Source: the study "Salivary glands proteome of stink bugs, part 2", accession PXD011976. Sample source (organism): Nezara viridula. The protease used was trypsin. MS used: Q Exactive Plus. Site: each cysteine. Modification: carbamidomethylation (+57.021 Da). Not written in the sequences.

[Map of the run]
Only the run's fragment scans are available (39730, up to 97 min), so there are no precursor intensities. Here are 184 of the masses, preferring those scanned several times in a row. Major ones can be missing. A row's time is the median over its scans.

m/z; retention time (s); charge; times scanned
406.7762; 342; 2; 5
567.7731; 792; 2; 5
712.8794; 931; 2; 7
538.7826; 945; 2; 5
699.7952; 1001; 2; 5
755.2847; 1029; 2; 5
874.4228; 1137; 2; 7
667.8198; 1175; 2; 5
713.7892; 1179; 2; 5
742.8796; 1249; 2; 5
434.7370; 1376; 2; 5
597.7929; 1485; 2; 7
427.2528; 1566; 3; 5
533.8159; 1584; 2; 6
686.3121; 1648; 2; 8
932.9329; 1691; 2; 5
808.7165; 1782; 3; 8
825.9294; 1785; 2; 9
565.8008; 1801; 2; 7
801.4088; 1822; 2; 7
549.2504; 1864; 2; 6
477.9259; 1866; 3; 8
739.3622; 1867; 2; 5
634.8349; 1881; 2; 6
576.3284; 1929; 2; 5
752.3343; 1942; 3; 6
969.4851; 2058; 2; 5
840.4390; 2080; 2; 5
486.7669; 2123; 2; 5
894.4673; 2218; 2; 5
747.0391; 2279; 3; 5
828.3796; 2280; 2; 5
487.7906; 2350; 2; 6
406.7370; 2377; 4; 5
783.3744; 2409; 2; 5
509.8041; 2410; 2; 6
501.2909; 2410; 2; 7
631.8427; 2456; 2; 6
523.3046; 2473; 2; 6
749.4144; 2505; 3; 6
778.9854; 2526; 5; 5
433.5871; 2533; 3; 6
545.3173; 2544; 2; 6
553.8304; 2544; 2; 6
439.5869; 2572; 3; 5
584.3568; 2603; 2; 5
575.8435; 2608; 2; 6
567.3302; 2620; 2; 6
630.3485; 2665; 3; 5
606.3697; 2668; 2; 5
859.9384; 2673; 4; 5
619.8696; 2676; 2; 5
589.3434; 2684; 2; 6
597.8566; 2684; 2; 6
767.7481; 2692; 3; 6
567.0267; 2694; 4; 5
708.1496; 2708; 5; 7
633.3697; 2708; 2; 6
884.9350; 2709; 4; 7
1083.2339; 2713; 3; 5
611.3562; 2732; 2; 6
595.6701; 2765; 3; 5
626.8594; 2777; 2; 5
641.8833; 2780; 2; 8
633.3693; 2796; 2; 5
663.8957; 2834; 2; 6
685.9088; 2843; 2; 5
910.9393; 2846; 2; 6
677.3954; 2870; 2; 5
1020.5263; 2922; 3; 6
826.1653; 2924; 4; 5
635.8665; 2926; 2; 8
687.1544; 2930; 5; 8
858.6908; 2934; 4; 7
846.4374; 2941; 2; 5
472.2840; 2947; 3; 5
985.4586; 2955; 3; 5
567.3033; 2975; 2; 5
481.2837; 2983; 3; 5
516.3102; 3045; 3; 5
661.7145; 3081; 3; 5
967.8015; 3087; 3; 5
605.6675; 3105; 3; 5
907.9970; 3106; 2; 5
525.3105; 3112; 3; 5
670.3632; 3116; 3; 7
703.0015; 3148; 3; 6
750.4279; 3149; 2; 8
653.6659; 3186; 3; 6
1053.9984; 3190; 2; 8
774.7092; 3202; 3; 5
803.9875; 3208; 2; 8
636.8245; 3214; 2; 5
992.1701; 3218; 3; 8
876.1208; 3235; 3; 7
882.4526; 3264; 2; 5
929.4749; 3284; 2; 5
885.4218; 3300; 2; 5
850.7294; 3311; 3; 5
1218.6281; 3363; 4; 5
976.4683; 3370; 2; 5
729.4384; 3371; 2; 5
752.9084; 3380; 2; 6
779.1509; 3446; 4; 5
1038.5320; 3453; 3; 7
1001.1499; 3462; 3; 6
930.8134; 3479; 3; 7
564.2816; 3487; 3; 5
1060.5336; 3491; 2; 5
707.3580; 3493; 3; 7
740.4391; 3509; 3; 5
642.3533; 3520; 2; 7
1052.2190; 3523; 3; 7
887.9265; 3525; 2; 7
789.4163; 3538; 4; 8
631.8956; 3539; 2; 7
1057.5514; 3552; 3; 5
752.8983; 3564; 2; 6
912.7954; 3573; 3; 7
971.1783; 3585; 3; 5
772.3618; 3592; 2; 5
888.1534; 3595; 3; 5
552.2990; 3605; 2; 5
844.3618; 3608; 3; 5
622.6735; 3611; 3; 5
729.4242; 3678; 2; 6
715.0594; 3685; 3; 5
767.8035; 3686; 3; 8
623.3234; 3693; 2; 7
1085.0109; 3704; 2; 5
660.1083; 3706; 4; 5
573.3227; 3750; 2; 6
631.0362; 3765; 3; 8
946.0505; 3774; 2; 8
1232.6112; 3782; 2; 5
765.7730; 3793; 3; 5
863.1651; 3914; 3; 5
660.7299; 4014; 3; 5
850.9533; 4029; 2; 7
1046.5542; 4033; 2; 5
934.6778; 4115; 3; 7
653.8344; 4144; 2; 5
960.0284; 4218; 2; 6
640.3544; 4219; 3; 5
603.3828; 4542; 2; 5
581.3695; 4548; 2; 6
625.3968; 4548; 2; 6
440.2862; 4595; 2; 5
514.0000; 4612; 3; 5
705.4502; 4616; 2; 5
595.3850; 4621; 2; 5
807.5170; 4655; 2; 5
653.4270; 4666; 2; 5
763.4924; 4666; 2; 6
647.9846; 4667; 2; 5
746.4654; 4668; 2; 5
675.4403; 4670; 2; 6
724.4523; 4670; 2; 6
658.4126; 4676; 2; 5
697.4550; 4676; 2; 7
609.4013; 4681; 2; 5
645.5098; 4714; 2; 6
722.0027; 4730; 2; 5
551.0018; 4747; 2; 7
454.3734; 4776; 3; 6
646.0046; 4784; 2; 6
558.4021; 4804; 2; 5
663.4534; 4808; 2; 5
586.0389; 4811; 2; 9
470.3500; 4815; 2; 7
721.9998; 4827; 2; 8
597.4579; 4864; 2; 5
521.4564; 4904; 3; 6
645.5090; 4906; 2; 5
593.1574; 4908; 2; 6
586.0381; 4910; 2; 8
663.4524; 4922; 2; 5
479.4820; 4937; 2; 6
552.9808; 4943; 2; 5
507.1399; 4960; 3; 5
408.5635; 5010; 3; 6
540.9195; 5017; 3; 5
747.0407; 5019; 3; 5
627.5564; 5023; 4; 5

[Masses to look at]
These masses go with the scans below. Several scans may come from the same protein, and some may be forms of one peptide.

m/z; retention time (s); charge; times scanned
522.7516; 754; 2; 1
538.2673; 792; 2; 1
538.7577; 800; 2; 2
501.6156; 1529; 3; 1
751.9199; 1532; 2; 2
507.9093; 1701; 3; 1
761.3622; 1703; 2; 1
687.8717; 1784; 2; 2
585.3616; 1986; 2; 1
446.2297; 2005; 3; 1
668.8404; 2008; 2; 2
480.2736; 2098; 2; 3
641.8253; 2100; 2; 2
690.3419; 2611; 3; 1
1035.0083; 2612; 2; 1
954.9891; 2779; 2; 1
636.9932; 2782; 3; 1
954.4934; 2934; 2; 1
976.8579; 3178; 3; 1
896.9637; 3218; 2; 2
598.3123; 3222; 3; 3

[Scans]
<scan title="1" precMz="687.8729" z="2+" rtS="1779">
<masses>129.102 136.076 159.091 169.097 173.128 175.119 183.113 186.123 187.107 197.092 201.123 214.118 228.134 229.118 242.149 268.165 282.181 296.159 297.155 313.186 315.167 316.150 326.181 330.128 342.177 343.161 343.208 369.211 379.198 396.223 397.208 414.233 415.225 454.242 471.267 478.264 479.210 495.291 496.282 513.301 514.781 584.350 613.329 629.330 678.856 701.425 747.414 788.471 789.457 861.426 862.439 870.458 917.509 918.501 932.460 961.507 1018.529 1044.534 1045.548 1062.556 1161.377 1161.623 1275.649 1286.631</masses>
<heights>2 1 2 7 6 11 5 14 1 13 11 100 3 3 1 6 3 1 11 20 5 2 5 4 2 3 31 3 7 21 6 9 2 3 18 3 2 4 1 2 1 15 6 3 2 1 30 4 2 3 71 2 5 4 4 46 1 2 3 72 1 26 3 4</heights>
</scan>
Interpretation: VNVTVDYIQPAR
Estimated probability: 0.99
Source protein: Staphylococcal nuclease domain-containing protein 1 (NEZAVI_LOCUS5186, A0A9P0EE14)
Assigned peaks:
136.076	imm(Y)
169.097	int(PA)
173.128	int(VT-CO)
175.119	y1
183.113	int(VT-H2O)
186.123	a2
197.092	b2-NH3
201.123	int(VT)
214.118	b2
242.149	int(IQ)
296.159	b3-NH3
297.155	int(QPA)
313.186	b3
315.167	int(NVT)
316.150	int(TVD)
326.181	y3-NH3
343.208	y3
396.223	b4-H2O
397.208	b4-NH3
414.233	b4
454.242	y4-NH3
471.267	y4
479.210	int(TVDY)
495.291	b5-H2O
513.301	b5
584.350	y5
629.330	y11-H2O 2+
747.414	y6
862.439	y7
961.507	y8
1062.556	y9
1161.623	y10

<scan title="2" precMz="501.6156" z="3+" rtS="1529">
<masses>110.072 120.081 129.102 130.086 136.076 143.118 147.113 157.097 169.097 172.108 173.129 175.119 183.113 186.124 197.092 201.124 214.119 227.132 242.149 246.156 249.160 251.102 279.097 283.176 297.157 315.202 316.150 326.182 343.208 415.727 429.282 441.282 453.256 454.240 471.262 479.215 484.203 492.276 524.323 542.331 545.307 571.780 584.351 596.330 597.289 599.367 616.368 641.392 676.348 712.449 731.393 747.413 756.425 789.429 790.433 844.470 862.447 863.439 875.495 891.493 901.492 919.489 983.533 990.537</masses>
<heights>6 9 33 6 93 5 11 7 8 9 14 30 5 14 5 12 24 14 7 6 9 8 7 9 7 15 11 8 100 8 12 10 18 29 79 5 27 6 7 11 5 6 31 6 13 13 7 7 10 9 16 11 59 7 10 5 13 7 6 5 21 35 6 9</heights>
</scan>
Compared with scan 1, the neutral mass is about 128.09 Da heavier. The peaks in common include that scan's y1, y3, y4, y5, y6 and y7. Moved by the same mass: that scan's b3 to 441.282 (b4 here), b4 to 542.331 (b5 here), b5 to 641.392 (b6 here).
Interpretation: KVNVTVDYIQPAR
Estimated probability: 0.99
Source protein: Staphylococcal nuclease domain-containing protein 1 (NEZAVI_LOCUS5186, A0A9P0EE14)
Assigned peaks:
136.076	imm(Y)
169.097	int(PA)
172.108	y3 2+
173.129	int(VT-CO)
175.119	y1
183.113	int(VT-H2O)
186.124	int(VN-CO)
201.124	int(VT)
214.119	int(VN)
242.149	int(IQ)
246.156	y2
251.102	int(DY-CO)
279.097	int(DY)
297.157	int(QPA)
316.150	int(TVD)
326.182	y3-NH3
343.208	y3
441.282	b4
453.256	y4-H2O
454.240	y4-NH3
471.262	y4
479.215	int(TVDY)
524.323	b5-H2O
542.331	b5
584.351	y5
641.392	b6
747.413	y6
756.425	b7
862.447	y7
891.493	a8
919.489	b8

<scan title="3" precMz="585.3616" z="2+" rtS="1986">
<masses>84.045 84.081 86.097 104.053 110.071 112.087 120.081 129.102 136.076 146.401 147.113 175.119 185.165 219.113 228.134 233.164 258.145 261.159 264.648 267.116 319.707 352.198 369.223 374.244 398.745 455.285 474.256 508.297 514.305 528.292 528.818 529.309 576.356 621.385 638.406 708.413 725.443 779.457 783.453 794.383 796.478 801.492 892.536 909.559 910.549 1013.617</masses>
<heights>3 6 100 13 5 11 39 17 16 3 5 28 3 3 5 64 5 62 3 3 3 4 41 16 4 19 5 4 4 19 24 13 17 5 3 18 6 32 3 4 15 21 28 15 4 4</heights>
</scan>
Interpretation: IFLASIRPPR
Estimated probability: 0.99
Source protein: Staphylococcal nuclease domain-containing protein 1 (NEZAVI_LOCUS5186, A0A9P0EE14)
Assigned peaks:
86.097	imm(L/I)
112.087	imm(R-NH3)
120.081	imm(F)
175.119	y1
233.164	a2
261.159	b2
319.707	y5 2+
352.198	y3-NH3
369.223	y3
374.244	b3
398.745	y7 2+
455.285	y8 2+
508.297	y4-NH3
514.305	b5-H2O
528.818	y9 2+
576.356	prec-H2O 2+
621.385	y5-NH3
638.406	y5
708.413	y6-NH3
725.443	y6
779.457	y7-NH3
796.478	y7
801.492	b7
892.536	y8-NH3
909.559	y8

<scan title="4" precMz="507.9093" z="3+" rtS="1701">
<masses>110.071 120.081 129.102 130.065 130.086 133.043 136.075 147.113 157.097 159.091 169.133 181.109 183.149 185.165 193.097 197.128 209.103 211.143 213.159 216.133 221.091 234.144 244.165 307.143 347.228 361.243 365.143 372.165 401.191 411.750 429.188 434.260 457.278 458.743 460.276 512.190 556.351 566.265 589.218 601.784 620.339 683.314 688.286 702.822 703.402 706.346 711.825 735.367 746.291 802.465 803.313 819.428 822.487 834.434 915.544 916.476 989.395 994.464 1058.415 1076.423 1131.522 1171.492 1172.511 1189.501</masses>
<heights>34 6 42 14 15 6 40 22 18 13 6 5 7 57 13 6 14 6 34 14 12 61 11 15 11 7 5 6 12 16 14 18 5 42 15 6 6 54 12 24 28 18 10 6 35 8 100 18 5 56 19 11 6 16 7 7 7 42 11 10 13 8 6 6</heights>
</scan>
Interpretation: VGYAHCVDWSISK
Estimated probability: 0.99
Source protein: Staphylococcal nuclease domain-containing protein 1 (NEZAVI_LOCUS5186, A0A9P0EE14)
Assigned peaks:
110.071	imm(H)
129.102	a2
130.086	y1-NH3
133.043	imm(C(cam))
136.075	imm(Y)
147.113	y1
157.097	b2
159.091	imm(W)
181.109	int(AH-CO)
193.097	int(GY-CO)
209.103	int(AH)
216.133	y2-H2O
221.091	int(GY)
234.144	y2
347.228	y3
372.165	int(YAH)
429.188	int(GYAH)
434.260	y4
512.190	int(HCVD)
566.265	y9 2+
601.784	y10 2+
620.339	y5
683.314	y11 2+
688.286	b6
702.822	y12-H2O 2+
711.825	y12 2+
735.367	y6
834.434	y7
994.464	y8
1131.522	y9

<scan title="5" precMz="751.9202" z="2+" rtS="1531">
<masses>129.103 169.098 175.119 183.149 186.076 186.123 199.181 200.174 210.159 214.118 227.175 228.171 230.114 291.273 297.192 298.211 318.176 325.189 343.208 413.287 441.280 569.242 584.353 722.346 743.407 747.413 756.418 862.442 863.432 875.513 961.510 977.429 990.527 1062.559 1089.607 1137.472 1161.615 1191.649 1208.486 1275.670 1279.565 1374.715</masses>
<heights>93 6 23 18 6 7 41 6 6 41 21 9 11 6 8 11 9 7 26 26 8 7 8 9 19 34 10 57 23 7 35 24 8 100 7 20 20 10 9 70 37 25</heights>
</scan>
Same neutral mass as scan 2, at another charge and at about the same time. The peaks in common include scan 2's b4, b7, y1, y3, y5, y6 and y7.
Interpretation: KVNVTVDYIQPAR
Estimated probability: 0.99
Source protein: Staphylococcal nuclease domain-containing protein 1 (NEZAVI_LOCUS5186, A0A9P0EE14)
Assigned peaks:
169.098	int(PA)
175.119	y1
186.123	int(VN-CO)
200.174	a2
210.159	b2-H2O
214.118	int(VN)
228.171	b2
325.189	b3-NH3
343.208	y3
413.287	a4
441.280	b4
584.353	y5
743.407	prec-NH3 2+
747.413	y6
756.418	b7
862.442	y7
961.510	y8
1062.559	y9
1161.615	y10
1275.670	y11
1374.715	y12

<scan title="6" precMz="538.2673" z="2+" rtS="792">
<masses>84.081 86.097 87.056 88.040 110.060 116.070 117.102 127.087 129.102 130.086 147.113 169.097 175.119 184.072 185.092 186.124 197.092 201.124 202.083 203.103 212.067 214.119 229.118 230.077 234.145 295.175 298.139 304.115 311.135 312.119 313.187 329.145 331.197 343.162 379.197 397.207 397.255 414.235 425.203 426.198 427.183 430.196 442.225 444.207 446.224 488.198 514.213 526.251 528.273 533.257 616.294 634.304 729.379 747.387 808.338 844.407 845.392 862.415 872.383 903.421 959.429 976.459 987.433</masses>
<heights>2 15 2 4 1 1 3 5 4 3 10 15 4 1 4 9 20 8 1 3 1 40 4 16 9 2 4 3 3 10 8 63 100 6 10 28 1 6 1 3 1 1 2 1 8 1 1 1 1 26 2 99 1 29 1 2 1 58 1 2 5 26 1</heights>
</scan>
Interpretation: VNDITSDPSK
Estimated probability: 0.99
Source protein: Staphylococcal nuclease domain-containing protein 1 (NEZAVI_LOCUS5186, A0A9P0EE14)
Assigned peaks:
84.081	imm(K-NH3)
86.097	imm(L/I)
87.056	imm(N)
88.040	imm(D)
129.102	y1-H2O
130.086	y1-NH3
147.113	y1
185.092	int(PS)
186.124	a2
197.092	b2-NH3
201.124	int(DI-CO)
202.083	int(ND-CO)
214.119	b2
229.118	int(DI)
230.077	int(ND)
234.145	y2
304.115	int(TSD)
311.135	b3-H2O
312.119	b3-NH3
313.187	y3-H2O
329.145	b3
331.197	y3
343.162	int(NDI)
414.235	a4
425.203	b4-NH3
442.225	b4
444.207	int(NDIT)
446.224	y4
526.251	b5-NH3
533.257	y5
616.294	y6-H2O
634.304	y6
729.379	y7-H2O
747.387	y7
844.407	y8-H2O
845.392	y8-NH3
862.415	y8
959.429	y9-NH3
976.459	y9

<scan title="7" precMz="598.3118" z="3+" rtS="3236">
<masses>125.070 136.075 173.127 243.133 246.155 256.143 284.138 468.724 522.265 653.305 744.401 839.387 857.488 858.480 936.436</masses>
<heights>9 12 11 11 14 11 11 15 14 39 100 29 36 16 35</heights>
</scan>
Interpretation: VRPLYDIPWMFEAR
Estimated probability: 0.90
Source protein: Staphylococcal nuclease domain-containing protein 1 (NEZAVI_LOCUS5186, A0A9P0EE14)
Assigned peaks:
136.075	imm(Y)
246.155	y2
256.143	int(PW-CO)
284.138	int(PW)
468.724	y7 2+
522.265	y4
653.305	y5
744.401	b6
839.387	y6
857.488	b7
936.436	y7

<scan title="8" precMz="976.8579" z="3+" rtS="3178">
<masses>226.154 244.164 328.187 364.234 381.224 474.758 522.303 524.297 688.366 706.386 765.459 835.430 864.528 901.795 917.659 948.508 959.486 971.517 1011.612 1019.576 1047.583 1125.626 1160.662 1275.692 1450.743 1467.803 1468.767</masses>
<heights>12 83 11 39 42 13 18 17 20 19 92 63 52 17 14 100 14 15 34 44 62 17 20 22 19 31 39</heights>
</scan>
Interpretation: LLHQDVEIVLDSVNNNNFVGTIIHPK
Estimated probability: 0.99
Source protein: Staphylococcal nuclease domain-containing protein 1 (NEZAVI_LOCUS5186, A0A9P0EE14)
Assigned peaks:
226.154	y2-H2O
244.164	y2
328.187	int(VLD)
364.234	b3
381.224	y3
474.758	b8 2+
524.297	b9 2+
706.386	b6
765.459	y7
835.430	b7
864.528	y8
948.508	b8
959.486	b17 2+
1047.583	b9
1125.626	y10
1160.662	b10
1275.692	b11
1450.743	y13-NH3

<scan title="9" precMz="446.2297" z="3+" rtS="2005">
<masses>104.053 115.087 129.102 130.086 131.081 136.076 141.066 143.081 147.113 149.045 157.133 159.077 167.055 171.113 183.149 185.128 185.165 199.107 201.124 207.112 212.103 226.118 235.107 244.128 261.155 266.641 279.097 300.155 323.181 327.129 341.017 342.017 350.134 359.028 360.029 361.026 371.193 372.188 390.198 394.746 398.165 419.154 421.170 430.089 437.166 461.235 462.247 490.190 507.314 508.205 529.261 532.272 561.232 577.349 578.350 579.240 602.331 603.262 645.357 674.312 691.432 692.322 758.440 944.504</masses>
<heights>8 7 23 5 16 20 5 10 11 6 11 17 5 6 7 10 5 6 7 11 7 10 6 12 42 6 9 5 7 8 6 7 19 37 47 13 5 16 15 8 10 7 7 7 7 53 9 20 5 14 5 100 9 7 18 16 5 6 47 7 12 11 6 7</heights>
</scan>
Interpretation: ASAYDALLAAENK
Estimated probability: 0.99
Source protein: Staphylococcal nuclease domain-containing protein 1 (NEZAVI_LOCUS5186, A0A9P0EE14)
Assigned peaks:
115.087	int(AA-CO)
129.102	y1-H2O
130.086	y1-NH3
131.081	y2 2+
136.076	imm(Y)
141.066	b2-H2O
143.081	int(AA)
147.113	y1
157.133	int(AL-CO)
159.077	b2
185.128	int(AL)
207.112	int(AY-CO)
212.103	b3-H2O
235.107	int(AY)
244.128	y2-NH3
261.155	y2
266.641	y5 2+
279.097	int(YD)
300.155	int(DAL)
323.181	y6 2+
350.134	int(AYD)
372.188	y3-H2O
390.198	y3
421.170	int(AYDA)
437.166	int(SAYD)
461.235	y4
490.190	b5-H2O
508.205	b5
532.272	y5
561.232	b6-H2O
579.240	b6
645.357	y6
674.312	b7-H2O
692.322	b7
758.440	y7
944.504	y9

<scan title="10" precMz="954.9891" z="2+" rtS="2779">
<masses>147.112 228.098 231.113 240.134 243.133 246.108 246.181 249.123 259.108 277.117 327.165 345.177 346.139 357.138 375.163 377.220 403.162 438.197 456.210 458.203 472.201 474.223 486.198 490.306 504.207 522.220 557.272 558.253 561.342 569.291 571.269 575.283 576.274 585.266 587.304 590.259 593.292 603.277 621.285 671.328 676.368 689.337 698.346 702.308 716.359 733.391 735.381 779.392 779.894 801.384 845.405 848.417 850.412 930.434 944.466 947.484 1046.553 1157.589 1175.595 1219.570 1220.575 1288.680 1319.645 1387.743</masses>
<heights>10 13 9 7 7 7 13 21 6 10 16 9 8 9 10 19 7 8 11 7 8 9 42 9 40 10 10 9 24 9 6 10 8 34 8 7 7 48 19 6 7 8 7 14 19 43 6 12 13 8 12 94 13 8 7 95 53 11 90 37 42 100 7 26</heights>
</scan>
Interpretation: EFSGTVIEVVN(+0.98)GDALMVK
Estimated probability: 0.99
Source protein: Staphylococcal nuclease domain-containing protein 1 (NEZAVI_LOCUS5186, A0A9P0EE14)
Assigned peaks:
147.112	y1
228.098	int(SGT-H2O)
243.133	int(IE)
246.108	int(SGT)
246.181	y2
249.123	a2
259.108	b2-H2O
277.117	b2
345.177	int(SGTV)
346.139	b3-H2O
377.220	y3
403.162	b4-H2O
490.306	y4
504.207	b5-H2O
522.220	b5
561.342	y5
593.292	a6
603.277	b6-H2O
621.285	b6
676.368	y6
716.359	b7-H2O
733.391	y7
845.405	b8-H2O
848.417	y8
944.466	b9-H2O
947.484	y9
1046.553	y10
1157.589	y11-H2O
1175.595	y11
1288.680	y12
1387.743	y13

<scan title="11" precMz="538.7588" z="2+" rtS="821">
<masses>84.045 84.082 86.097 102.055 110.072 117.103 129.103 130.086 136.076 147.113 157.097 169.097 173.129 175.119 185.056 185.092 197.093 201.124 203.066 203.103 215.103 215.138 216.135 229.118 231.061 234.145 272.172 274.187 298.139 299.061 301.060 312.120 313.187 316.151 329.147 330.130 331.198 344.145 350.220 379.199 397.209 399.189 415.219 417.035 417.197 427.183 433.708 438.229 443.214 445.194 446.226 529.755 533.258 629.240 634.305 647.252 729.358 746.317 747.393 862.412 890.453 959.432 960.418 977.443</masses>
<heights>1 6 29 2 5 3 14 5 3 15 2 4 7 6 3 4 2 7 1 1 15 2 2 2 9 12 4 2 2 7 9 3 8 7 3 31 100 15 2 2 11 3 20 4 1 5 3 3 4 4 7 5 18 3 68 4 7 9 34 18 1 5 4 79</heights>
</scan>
Relative to scan 6, the neutral mass is about 0.98 Da heavier. Shared peaks include that scan's y1, y2, y3, y4, y5, y6, y7 and y8. Shifted by that mass: that scan's b2 to 215.103, b3 to 330.130, b4 to 443.214, y9 to 977.443.
Interpretation: VN(+0.98)DITSDPSK
Estimated probability: 0.99
Source protein: Staphylococcal nuclease domain-containing protein 1 (NEZAVI_LOCUS5186, A0A9P0EE14)
Assigned peaks:
84.082	imm(K-NH3)
86.097	imm(L/I)
129.103	y1-H2O
130.086	y1-NH3
147.113	y1
157.097	int(PS-CO)
185.056	int(SD-H2O)
185.092	int(PS)
197.093	b2-H2O
201.124	int(DI-CO)
203.066	int(SD)
215.103	b2
215.138	int(IT)
216.135	y2-H2O
229.118	int(DI)
231.061	int(N(+0.98)D)
234.145	y2
312.120	b3-H2O
313.187	y3-H2O
330.130	b3
331.198	y3
344.145	int(N(+0.98)DI)
415.219	a4
417.197	int(DITS)
443.214	b4
445.194	int(N(+0.98)DIT)
446.226	y4
529.755	prec-H2O 2+
533.258	y5
634.305	y6
746.317	b7
747.393	y7
862.412	y8
959.432	y9-H2O
960.418	y9-NH3
977.443	y9

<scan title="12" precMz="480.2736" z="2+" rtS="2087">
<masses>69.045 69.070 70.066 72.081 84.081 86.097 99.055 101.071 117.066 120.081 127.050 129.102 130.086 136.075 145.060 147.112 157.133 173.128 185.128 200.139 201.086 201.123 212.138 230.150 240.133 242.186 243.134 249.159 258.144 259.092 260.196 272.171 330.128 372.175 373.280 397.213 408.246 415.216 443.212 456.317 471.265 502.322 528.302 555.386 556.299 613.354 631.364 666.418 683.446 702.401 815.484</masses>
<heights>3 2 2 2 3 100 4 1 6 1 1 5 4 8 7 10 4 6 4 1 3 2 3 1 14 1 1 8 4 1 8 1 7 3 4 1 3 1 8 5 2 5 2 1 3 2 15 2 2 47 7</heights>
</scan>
Interpretation: GSIAEELLK
Estimated probability: 0.99
Source protein: Staphylococcal nuclease domain-containing protein 1 (NEZAVI_LOCUS5186, A0A9P0EE14)
Assigned peaks:
84.081	imm(K-NH3)
86.097	imm(L/I)
117.066	a2
127.050	b2-H2O
129.102	y1-H2O
130.086	y1-NH3
145.060	b2
147.112	y1
157.133	int(IA-CO)
173.128	int(SI-CO)
185.128	int(IA)
201.086	int(AE)
201.123	int(SI)
230.150	a3
240.133	b3-H2O
242.186	y2-H2O
243.134	int(EL)
258.144	b3
259.092	int(EE)
260.196	y2
330.128	int(AEE)
372.175	int(EEL)
373.280	y3
408.246	y7 2+
443.212	int(IAEE)
471.265	prec-H2O 2+
502.322	y4
613.354	y5-H2O
631.364	y5
702.401	y6
815.484	y7

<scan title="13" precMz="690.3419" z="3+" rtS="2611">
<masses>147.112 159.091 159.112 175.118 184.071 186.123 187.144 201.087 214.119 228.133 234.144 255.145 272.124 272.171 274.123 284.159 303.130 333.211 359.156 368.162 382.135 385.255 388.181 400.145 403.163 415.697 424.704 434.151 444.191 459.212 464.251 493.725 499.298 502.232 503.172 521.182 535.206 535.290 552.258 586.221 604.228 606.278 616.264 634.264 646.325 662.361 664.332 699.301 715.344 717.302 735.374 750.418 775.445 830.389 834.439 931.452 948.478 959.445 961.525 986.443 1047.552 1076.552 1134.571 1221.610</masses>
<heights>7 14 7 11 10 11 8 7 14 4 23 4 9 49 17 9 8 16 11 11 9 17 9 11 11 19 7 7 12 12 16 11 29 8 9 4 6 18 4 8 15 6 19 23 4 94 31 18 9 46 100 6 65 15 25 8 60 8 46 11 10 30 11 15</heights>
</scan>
Interpretation: ICCTVTISSVNVAEAMVSK
Estimated probability: 0.99
Source protein: Staphylococcal nuclease domain-containing protein 1 (NEZAVI_LOCUS5186, A0A9P0EE14)
Assigned peaks:
147.112	y1
186.123	int(VN-CO)
201.087	int(AE)
214.119	int(VN)
234.144	y2
272.124	int(AEA)
274.123	b2
333.211	y3
388.181	int(SSVN)
403.163	int(AEAM)
434.151	b3
464.251	y4
521.182	int(CCTV)
535.206	b4
535.290	y5
616.264	b5-H2O
634.264	b5
646.325	y6-H2O
664.332	y6
717.302	b6-H2O
735.374	y7
830.389	b7-H2O
834.439	y8
931.452	y9-NH3
948.478	y9
1047.552	y10
1134.571	y11
1221.610	y12

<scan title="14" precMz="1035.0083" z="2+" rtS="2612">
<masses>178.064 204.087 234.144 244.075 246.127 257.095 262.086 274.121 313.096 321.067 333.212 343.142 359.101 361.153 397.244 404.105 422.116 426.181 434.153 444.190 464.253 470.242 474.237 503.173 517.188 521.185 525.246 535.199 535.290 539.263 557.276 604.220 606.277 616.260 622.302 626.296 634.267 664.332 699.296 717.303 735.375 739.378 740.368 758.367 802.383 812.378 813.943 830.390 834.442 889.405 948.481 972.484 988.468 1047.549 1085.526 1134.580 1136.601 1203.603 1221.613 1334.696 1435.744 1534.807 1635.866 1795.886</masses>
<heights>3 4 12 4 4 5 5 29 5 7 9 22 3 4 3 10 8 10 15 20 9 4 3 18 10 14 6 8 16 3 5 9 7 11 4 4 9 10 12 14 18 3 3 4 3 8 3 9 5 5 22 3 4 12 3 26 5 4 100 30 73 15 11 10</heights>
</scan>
Same neutral mass as scan 13, in a different charge state and at about the same time. The peaks in common include that scan's y5, y6, y7, y8, y9, y10, y11 and y12.
Interpretation: ICCTVTISSVNVAEAMVSK
Estimated probability: 0.99
Source protein: Staphylococcal nuclease domain-containing protein 1 (NEZAVI_LOCUS5186, A0A9P0EE14)
Assigned peaks:
234.144	y2
244.075	int(CT-H2O)
246.127	a2
262.086	int(CT)
274.121	b2
321.067	int(CC)
333.212	y3
343.142	int(CTV-H2O)
361.153	int(CTV)
404.105	int(CCT-H2O)
422.116	int(CCT)
434.153	b3
464.253	y4
517.188	b4-H2O
521.185	int(CCTV)
535.199	b4
535.290	y5
606.277	a5
616.260	b5-H2O
634.267	b5
664.332	y6
717.303	b6-H2O
735.375	y7
830.390	b7-H2O
834.442	y8
948.481	y9
1047.549	y10
1134.580	y11
1203.603	y12-H2O
1221.613	y12
1334.696	y13
1435.744	y14
1534.807	y15
1635.866	y16
1795.886	y17

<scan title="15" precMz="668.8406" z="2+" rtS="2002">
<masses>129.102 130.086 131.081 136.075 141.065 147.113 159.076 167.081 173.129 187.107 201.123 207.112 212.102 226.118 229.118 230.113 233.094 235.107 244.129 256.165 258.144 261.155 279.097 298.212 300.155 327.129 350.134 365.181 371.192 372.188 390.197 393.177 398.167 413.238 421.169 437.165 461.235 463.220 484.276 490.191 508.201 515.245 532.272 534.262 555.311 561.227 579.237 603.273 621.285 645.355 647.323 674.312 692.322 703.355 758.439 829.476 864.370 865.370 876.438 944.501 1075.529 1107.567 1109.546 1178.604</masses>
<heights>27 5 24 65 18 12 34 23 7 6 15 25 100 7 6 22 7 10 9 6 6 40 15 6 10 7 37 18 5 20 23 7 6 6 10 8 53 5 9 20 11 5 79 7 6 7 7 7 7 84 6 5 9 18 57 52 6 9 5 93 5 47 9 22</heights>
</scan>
The same neutral mass as scan 9, in a different charge state and at about the same time. The peaks in common include scan 9's y1, y2, y3, y4, y5, y6, y7 and y9.
Interpretation: ASAYDALLAAENK
Estimated probability: 0.99
Source protein: Staphylococcal nuclease domain-containing protein 1 (NEZAVI_LOCUS5186, A0A9P0EE14)
Assigned peaks:
129.102	y1-H2O
130.086	y1-NH3
131.081	a2
136.075	imm(Y)
141.065	b2-H2O
147.113	y1
159.076	b2
207.112	int(AY-CO)
212.102	b3-H2O
230.113	b3
235.107	int(AY)
244.129	y2-NH3
256.165	int(LAA)
261.155	y2
279.097	int(YD)
298.212	int(ALL)
300.155	int(DAL)
350.134	int(AYD)
365.181	a4
372.188	y3-H2O
390.197	y3
393.177	b4
413.238	int(DALL)
421.169	int(AYDA)
437.165	int(SAYD)
461.235	y4
463.220	int(YDAL)
490.191	b5-H2O
508.201	b5
515.245	y5-NH3
532.272	y5
561.227	b6-H2O
579.237	b6
645.355	y6
674.312	b7-H2O
692.322	b7
758.439	y7
829.476	y8
876.438	b9
944.501	y9
1107.567	y10
1178.604	y11

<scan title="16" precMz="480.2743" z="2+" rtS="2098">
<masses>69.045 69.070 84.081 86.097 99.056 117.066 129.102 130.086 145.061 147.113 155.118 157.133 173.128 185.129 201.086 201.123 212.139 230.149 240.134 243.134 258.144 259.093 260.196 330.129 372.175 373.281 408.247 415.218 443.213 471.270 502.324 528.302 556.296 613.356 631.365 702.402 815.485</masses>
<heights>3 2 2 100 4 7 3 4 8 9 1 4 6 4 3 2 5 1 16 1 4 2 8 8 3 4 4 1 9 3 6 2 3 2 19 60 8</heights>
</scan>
Same precursor as scan 12 and at about the same time. Recurring here: that scan's y1, y2, y3, y4, y5, y6, y7 and y7 2+.
Interpretation: GSIAEELLK
Estimated probability: 0.99
Source protein: Staphylococcal nuclease domain-containing protein 1 (NEZAVI_LOCUS5186, A0A9P0EE14)
Assigned peaks:
84.081	imm(K-NH3)
86.097	imm(L/I)
117.066	a2
129.102	y1-H2O
130.086	y1-NH3
145.061	b2
147.113	y1
157.133	int(IA-CO)
173.128	int(SI-CO)
185.129	int(IA)
201.086	int(AE)
201.123	int(SI)
230.149	a3
240.134	b3-H2O
243.134	int(EL)
258.144	b3
259.093	int(EE)
260.196	y2
330.129	int(AEE)
372.175	int(EEL)
373.281	y3
408.247	y7 2+
443.213	int(IAEE)
471.270	prec-H2O 2+
502.324	y4
613.356	y5-H2O
631.365	y5
702.402	y6
815.485	y7

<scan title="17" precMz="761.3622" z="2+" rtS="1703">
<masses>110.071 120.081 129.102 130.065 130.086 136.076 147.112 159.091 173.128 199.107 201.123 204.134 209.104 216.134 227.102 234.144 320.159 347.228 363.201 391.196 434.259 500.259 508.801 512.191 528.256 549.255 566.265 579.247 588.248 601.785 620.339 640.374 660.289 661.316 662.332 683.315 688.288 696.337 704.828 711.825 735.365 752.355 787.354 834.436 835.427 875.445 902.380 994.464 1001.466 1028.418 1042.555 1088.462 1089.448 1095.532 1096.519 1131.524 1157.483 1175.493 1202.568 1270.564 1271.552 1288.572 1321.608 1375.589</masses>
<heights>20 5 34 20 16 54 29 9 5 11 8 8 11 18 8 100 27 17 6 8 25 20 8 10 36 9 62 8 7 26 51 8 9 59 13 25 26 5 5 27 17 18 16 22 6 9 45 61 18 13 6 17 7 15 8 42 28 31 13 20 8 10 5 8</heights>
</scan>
The same neutral mass as scan 4, at another charge and at about the same time. Shared peaks include scan 4's y6, y7, y8, y9, y9 2+, y10 2+, y11 2+ and y12 2+.
Interpretation: VGYAHCVDWSISK
Estimated probability: 0.99
Source protein: Staphylococcal nuclease domain-containing protein 1 (NEZAVI_LOCUS5186, A0A9P0EE14)
Assigned peaks:
110.071	imm(H)
129.102	a2
130.086	y1-NH3
136.076	imm(Y)
147.112	y1
159.091	imm(W)
173.128	int(SI-CO)
201.123	int(SI)
209.104	int(AH)
216.134	y2-H2O
234.144	y2
320.159	b3
347.228	y3
363.201	a4
391.196	b4
434.259	y4
500.259	a5
512.191	int(HCVD)
528.256	b5
566.265	y9 2+
579.247	b10-H2O 2+
588.248	b10 2+
601.785	y10 2+
620.339	y5
660.289	a6
683.315	y11 2+
688.288	b6
711.825	y12 2+
735.365	y6
752.355	prec-H2O 2+
787.354	b7
834.436	y7
902.380	b8
994.464	y8
1088.462	b9
1131.524	y9
1157.483	b10-H2O
1175.493	b10
1202.568	y10
1270.564	b11-H2O
1288.572	b11

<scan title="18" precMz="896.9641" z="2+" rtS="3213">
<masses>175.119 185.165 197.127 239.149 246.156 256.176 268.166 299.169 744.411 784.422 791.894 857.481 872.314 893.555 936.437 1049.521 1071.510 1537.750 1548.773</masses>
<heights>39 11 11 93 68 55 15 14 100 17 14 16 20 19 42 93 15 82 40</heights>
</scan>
Same neutral mass as scan 7, at another charge and at about the same time. Recurring here: scan 7's b7, y2 and y7.
Interpretation: VRPLYDIPWMFEAR
Estimated probability: 0.90
Source protein: Staphylococcal nuclease domain-containing protein 1 (NEZAVI_LOCUS5186, A0A9P0EE14)
Assigned peaks:
175.119	y1
239.149	b2-NH3
246.156	y2
256.176	b2
857.481	b7
936.437	y7
1049.521	y8
1537.750	y12

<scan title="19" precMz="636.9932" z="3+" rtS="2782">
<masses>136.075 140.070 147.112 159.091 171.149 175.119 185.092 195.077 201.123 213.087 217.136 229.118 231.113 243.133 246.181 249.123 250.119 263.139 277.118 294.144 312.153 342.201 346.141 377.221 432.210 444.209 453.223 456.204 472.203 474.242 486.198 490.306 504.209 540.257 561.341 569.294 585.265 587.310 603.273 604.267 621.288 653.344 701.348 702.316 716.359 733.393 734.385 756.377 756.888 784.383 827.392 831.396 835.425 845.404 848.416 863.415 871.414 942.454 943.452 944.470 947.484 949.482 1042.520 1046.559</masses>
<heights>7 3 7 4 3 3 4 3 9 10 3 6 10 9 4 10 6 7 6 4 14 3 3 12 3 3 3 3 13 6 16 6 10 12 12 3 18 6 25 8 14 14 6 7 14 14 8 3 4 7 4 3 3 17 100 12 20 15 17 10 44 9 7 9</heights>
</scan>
Same neutral mass as scan 10, at another charge and at about the same time. Shared peaks include scan 10's y2, y3, y4, y5, y7, y8, y9 and y10.
Interpretation: EFSGTVIEVVN(+0.98)GDALMVK
Estimated probability: 0.99
Source protein: Staphylococcal nuclease domain-containing protein 1 (NEZAVI_LOCUS5186, A0A9P0EE14)
Assigned peaks:
147.112	y1
201.123	int(TV)
229.118	int(EV)
243.133	int(IE)
246.181	y2
249.123	a2
277.118	b2
342.201	int(VIE)
346.141	b3-H2O
377.221	y3
474.242	y9 2+
490.306	y4
504.209	b5-H2O
561.341	y5
603.273	b6-H2O
621.288	b6
716.359	b7-H2O
733.393	y7
831.396	y8-NH3
835.425	a8
845.404	b8-H2O
848.416	y8
863.415	b8
944.470	b9-H2O
947.484	y9
1046.559	y10

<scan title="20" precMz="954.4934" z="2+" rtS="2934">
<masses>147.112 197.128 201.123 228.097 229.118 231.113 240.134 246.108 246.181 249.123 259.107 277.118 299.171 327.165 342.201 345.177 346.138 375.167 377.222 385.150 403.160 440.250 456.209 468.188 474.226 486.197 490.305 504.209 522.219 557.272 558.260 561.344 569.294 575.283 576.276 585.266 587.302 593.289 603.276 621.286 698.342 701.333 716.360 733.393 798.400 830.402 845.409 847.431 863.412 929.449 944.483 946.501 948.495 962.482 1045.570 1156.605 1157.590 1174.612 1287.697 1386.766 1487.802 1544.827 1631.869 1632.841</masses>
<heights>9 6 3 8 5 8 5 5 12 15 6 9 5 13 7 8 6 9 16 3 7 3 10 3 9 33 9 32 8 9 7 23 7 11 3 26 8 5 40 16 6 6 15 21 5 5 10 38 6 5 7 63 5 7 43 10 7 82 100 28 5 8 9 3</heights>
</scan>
Compared with scan 19, this peptide measures about 0.99 Da lighter. The peaks in common include scan 19's b6, b8, y1, y2, y3, y4, y5 and y7. Moved by the same mass: that scan's y8 to 847.431, y9 to 946.501, y10 to 1045.570.
Interpretation: EFSGTVIEVVNGDALMVK
Estimated probability: 0.99
Source protein: Staphylococcal nuclease domain-containing protein 1 (NEZAVI_LOCUS5186, A0A9P0EE14)
Assigned peaks:
147.112	y1
201.123	int(TV)
228.097	int(SGT-H2O)
229.118	int(EV)
246.108	int(SGT)
246.181	y2
249.123	a2
259.107	b2-H2O
277.118	b2
342.201	int(VIE)
345.177	int(SGTV)
346.138	b3-H2O
377.222	y3
403.160	b4-H2O
490.305	y4
504.209	b5-H2O
522.219	b5
561.344	y5
593.289	a6
603.276	b6-H2O
621.286	b6
716.360	b7-H2O
733.393	y7
830.402	y8-NH3
845.409	b8-H2O
847.431	y8
863.412	b8
946.501	y9
962.482	b9
1045.570	y10
1156.605	y11-H2O
1157.590	b11-H2O
1174.612	y11
1287.697	y12
1386.766	y13
1487.802	y14
1544.827	y15
1631.869	y16

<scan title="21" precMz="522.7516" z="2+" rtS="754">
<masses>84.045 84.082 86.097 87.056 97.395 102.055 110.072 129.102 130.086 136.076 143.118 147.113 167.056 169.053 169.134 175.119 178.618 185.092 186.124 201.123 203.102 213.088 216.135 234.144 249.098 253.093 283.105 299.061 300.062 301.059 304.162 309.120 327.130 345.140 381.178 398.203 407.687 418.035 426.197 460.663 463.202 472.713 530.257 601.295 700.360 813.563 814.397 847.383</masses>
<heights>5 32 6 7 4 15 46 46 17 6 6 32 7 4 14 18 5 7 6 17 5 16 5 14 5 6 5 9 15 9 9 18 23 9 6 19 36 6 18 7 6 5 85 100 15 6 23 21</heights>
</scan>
Interpretation: ETNVAPEER
Estimated probability: 0.99
Source protein: Staphylococcal nuclease domain-containing protein 1 (NEZAVI_LOCUS5186, A0A9P0EE14)
Assigned peaks:
84.045	imm(E-H2O)
87.056	imm(N)
102.055	a1
175.119	y1
203.102	a2
213.088	b2-H2O
304.162	y2
327.130	b3-H2O
345.140	b3
426.197	b4-H2O
530.257	y4
601.295	y5
700.360	y6
814.397	y7

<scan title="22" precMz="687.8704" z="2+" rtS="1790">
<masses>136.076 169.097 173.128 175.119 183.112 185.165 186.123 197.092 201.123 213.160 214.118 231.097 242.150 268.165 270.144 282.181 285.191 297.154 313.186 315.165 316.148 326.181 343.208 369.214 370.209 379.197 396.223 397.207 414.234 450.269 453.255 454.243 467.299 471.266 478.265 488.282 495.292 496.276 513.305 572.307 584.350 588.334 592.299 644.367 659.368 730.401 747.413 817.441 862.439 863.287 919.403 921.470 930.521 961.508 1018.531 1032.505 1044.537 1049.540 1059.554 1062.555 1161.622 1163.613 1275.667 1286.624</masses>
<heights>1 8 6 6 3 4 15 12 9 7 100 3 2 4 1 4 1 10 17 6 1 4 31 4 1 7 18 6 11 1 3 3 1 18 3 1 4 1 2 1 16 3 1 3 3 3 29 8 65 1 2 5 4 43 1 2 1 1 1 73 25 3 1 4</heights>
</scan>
The same precursor as scan 1 and at about the same time. Shared peaks include that scan's y3, y4, y5, y6, y7, y8, y9 and y10.
Interpretation: VNVTVDYIQPAR
Estimated probability: 0.99
Source protein: Staphylococcal nuclease domain-containing protein 1 (NEZAVI_LOCUS5186, A0A9P0EE14)
Assigned peaks:
136.076	imm(Y)
169.097	int(PA)
173.128	int(VT-CO)
175.119	y1
183.112	int(VT-H2O)
186.123	a2
197.092	b2-NH3
201.123	int(VT)
214.118	b2
242.150	int(IQ)
285.191	a3
297.154	int(QPA)
313.186	b3
315.165	int(NVT)
316.148	int(TVD)
326.181	y3-NH3
343.208	y3
396.223	b4-H2O
397.207	b4-NH3
414.234	b4
453.255	y4-H2O
454.243	y4-NH3
471.266	y4
495.292	b5-H2O
496.276	b5-NH3
513.305	b5
572.307	y10-H2O 2+
584.350	y5
747.413	y6
862.439	y7
961.508	y8
1044.537	y9-H2O
1062.555	y9
1161.622	y10
1275.667	y11

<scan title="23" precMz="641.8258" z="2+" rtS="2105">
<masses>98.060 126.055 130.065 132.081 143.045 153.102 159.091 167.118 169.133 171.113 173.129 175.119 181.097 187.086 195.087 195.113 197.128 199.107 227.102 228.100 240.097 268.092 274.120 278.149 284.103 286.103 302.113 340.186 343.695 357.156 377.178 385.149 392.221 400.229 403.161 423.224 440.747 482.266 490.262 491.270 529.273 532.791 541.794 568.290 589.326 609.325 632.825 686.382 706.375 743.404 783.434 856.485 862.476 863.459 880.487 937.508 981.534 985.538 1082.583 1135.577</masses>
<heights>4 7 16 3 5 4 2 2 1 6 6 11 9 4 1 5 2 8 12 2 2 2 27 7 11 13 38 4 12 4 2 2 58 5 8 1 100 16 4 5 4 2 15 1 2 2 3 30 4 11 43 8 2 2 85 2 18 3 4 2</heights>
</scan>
Interpretation: DWTPPPVISDR
Estimated probability: 0.99
Source protein: Staphylococcal nuclease domain-containing protein 1 (NEZAVI_LOCUS5186, A0A9P0EE14)
Assigned peaks:
159.091	imm(W)
167.118	int(PP-CO)
169.133	int(PV-CO)
171.113	int(TP-CO)
175.119	y1
181.097	int(TP-H2O)
195.113	int(PP)
197.128	int(PV)
199.107	int(TP)
274.120	a2
284.103	b2-H2O
302.113	b2
343.695	y6 2+
377.178	y3
385.149	b3-H2O
392.221	y7 2+
403.161	b3
440.747	y8 2+
482.266	y9-H2O 2+
490.262	y4
491.270	y9 2+
589.326	y5
609.325	int(PPVISD)
632.825	prec-H2O 2+
686.382	y6
783.434	y7
862.476	y8-H2O
863.459	y8-NH3
880.487	y8
981.534	y9

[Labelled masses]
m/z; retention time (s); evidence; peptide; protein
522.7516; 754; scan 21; ETNVAPEER; Staphylococcal nuclease domain-containing protein 1 (A0A9P0EE14)
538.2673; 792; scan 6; VNDITSDPSK; Staphylococcal nuclease domain-containing protein 1 (A0A9P0EE14)
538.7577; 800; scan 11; VN(+0.98)DITSDPSK; Staphylococcal nuclease domain-containing protein 1 (A0A9P0EE14)
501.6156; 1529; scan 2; KVNVTVDYIQPAR; Staphylococcal nuclease domain-containing protein 1 (A0A9P0EE14)
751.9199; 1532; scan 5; KVNVTVDYIQPAR; Staphylococcal nuclease domain-containing protein 1 (A0A9P0EE14)
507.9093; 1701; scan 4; VGYAHCVDWSISK; Staphylococcal nuclease domain-containing protein 1 (A0A9P0EE14)
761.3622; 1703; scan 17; VGYAHCVDWSISK; Staphylococcal nuclease domain-containing protein 1 (A0A9P0EE14)
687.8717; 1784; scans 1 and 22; VNVTVDYIQPAR; Staphylococcal nuclease domain-containing protein 1 (A0A9P0EE14)
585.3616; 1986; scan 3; IFLASIRPPR; Staphylococcal nuclease domain-containing protein 1 (A0A9P0EE14)
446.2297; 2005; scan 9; ASAYDALLAAENK; Staphylococcal nuclease domain-containing protein 1 (A0A9P0EE14)
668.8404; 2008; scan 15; ASAYDALLAAENK; Staphylococcal nuclease domain-containing protein 1 (A0A9P0EE14)
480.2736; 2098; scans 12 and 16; GSIAEELLK; Staphylococcal nuclease domain-containing protein 1 (A0A9P0EE14)
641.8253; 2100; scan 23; DWTPPPVISDR; Staphylococcal nuclease domain-containing protein 1 (A0A9P0EE14)
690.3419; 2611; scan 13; ICCTVTISSVNVAEAMVSK; Staphylococcal nuclease domain-containing protein 1 (A0A9P0EE14)
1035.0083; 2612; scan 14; ICCTVTISSVNVAEAMVSK; Staphylococcal nuclease domain-containing protein 1 (A0A9P0EE14)
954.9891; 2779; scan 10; EFSGTVIEVVN(+0.98)GDALMVK; Staphylococcal nuclease domain-containing protein 1 (A0A9P0EE14)
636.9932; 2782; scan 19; EFSGTVIEVVN(+0.98)GDALMVK; Staphylococcal nuclease domain-containing protein 1 (A0A9P0EE14)
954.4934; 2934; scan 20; EFSGTVIEVVNGDALMVK; Staphylococcal nuclease domain-containing protein 1 (A0A9P0EE14)
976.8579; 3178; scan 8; LLHQDVEIVLDSVNNNNFVGTIIHPK; Staphylococcal nuclease domain-containing protein 1 (A0A9P0EE14)
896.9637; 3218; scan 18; VRPLYDIPWMFEAR; Staphylococcal nuclease domain-containing protein 1 (A0A9P0EE14)
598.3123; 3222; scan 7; VRPLYDIPWMFEAR; Staphylococcal nuclease domain-containing protein 1 (A0A9P0EE14)

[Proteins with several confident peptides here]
- Scans 1, 2, 3, 4, 5, 6, 7, 8, 9, 10, 11, 12, 13, 14, 15, 16, 17, 18, 19, 20, 21, 22 and 23: 13 peptides of Staphylococcal nuclease domain-containing protein 1 (NEZAVI_LOCUS5186, A0A9P0EE14). These scans cover residues 258-305, 331-359, 368-386, 396-409, 420-432, 439-457, 473-485 and 504-513 of its 906 residues.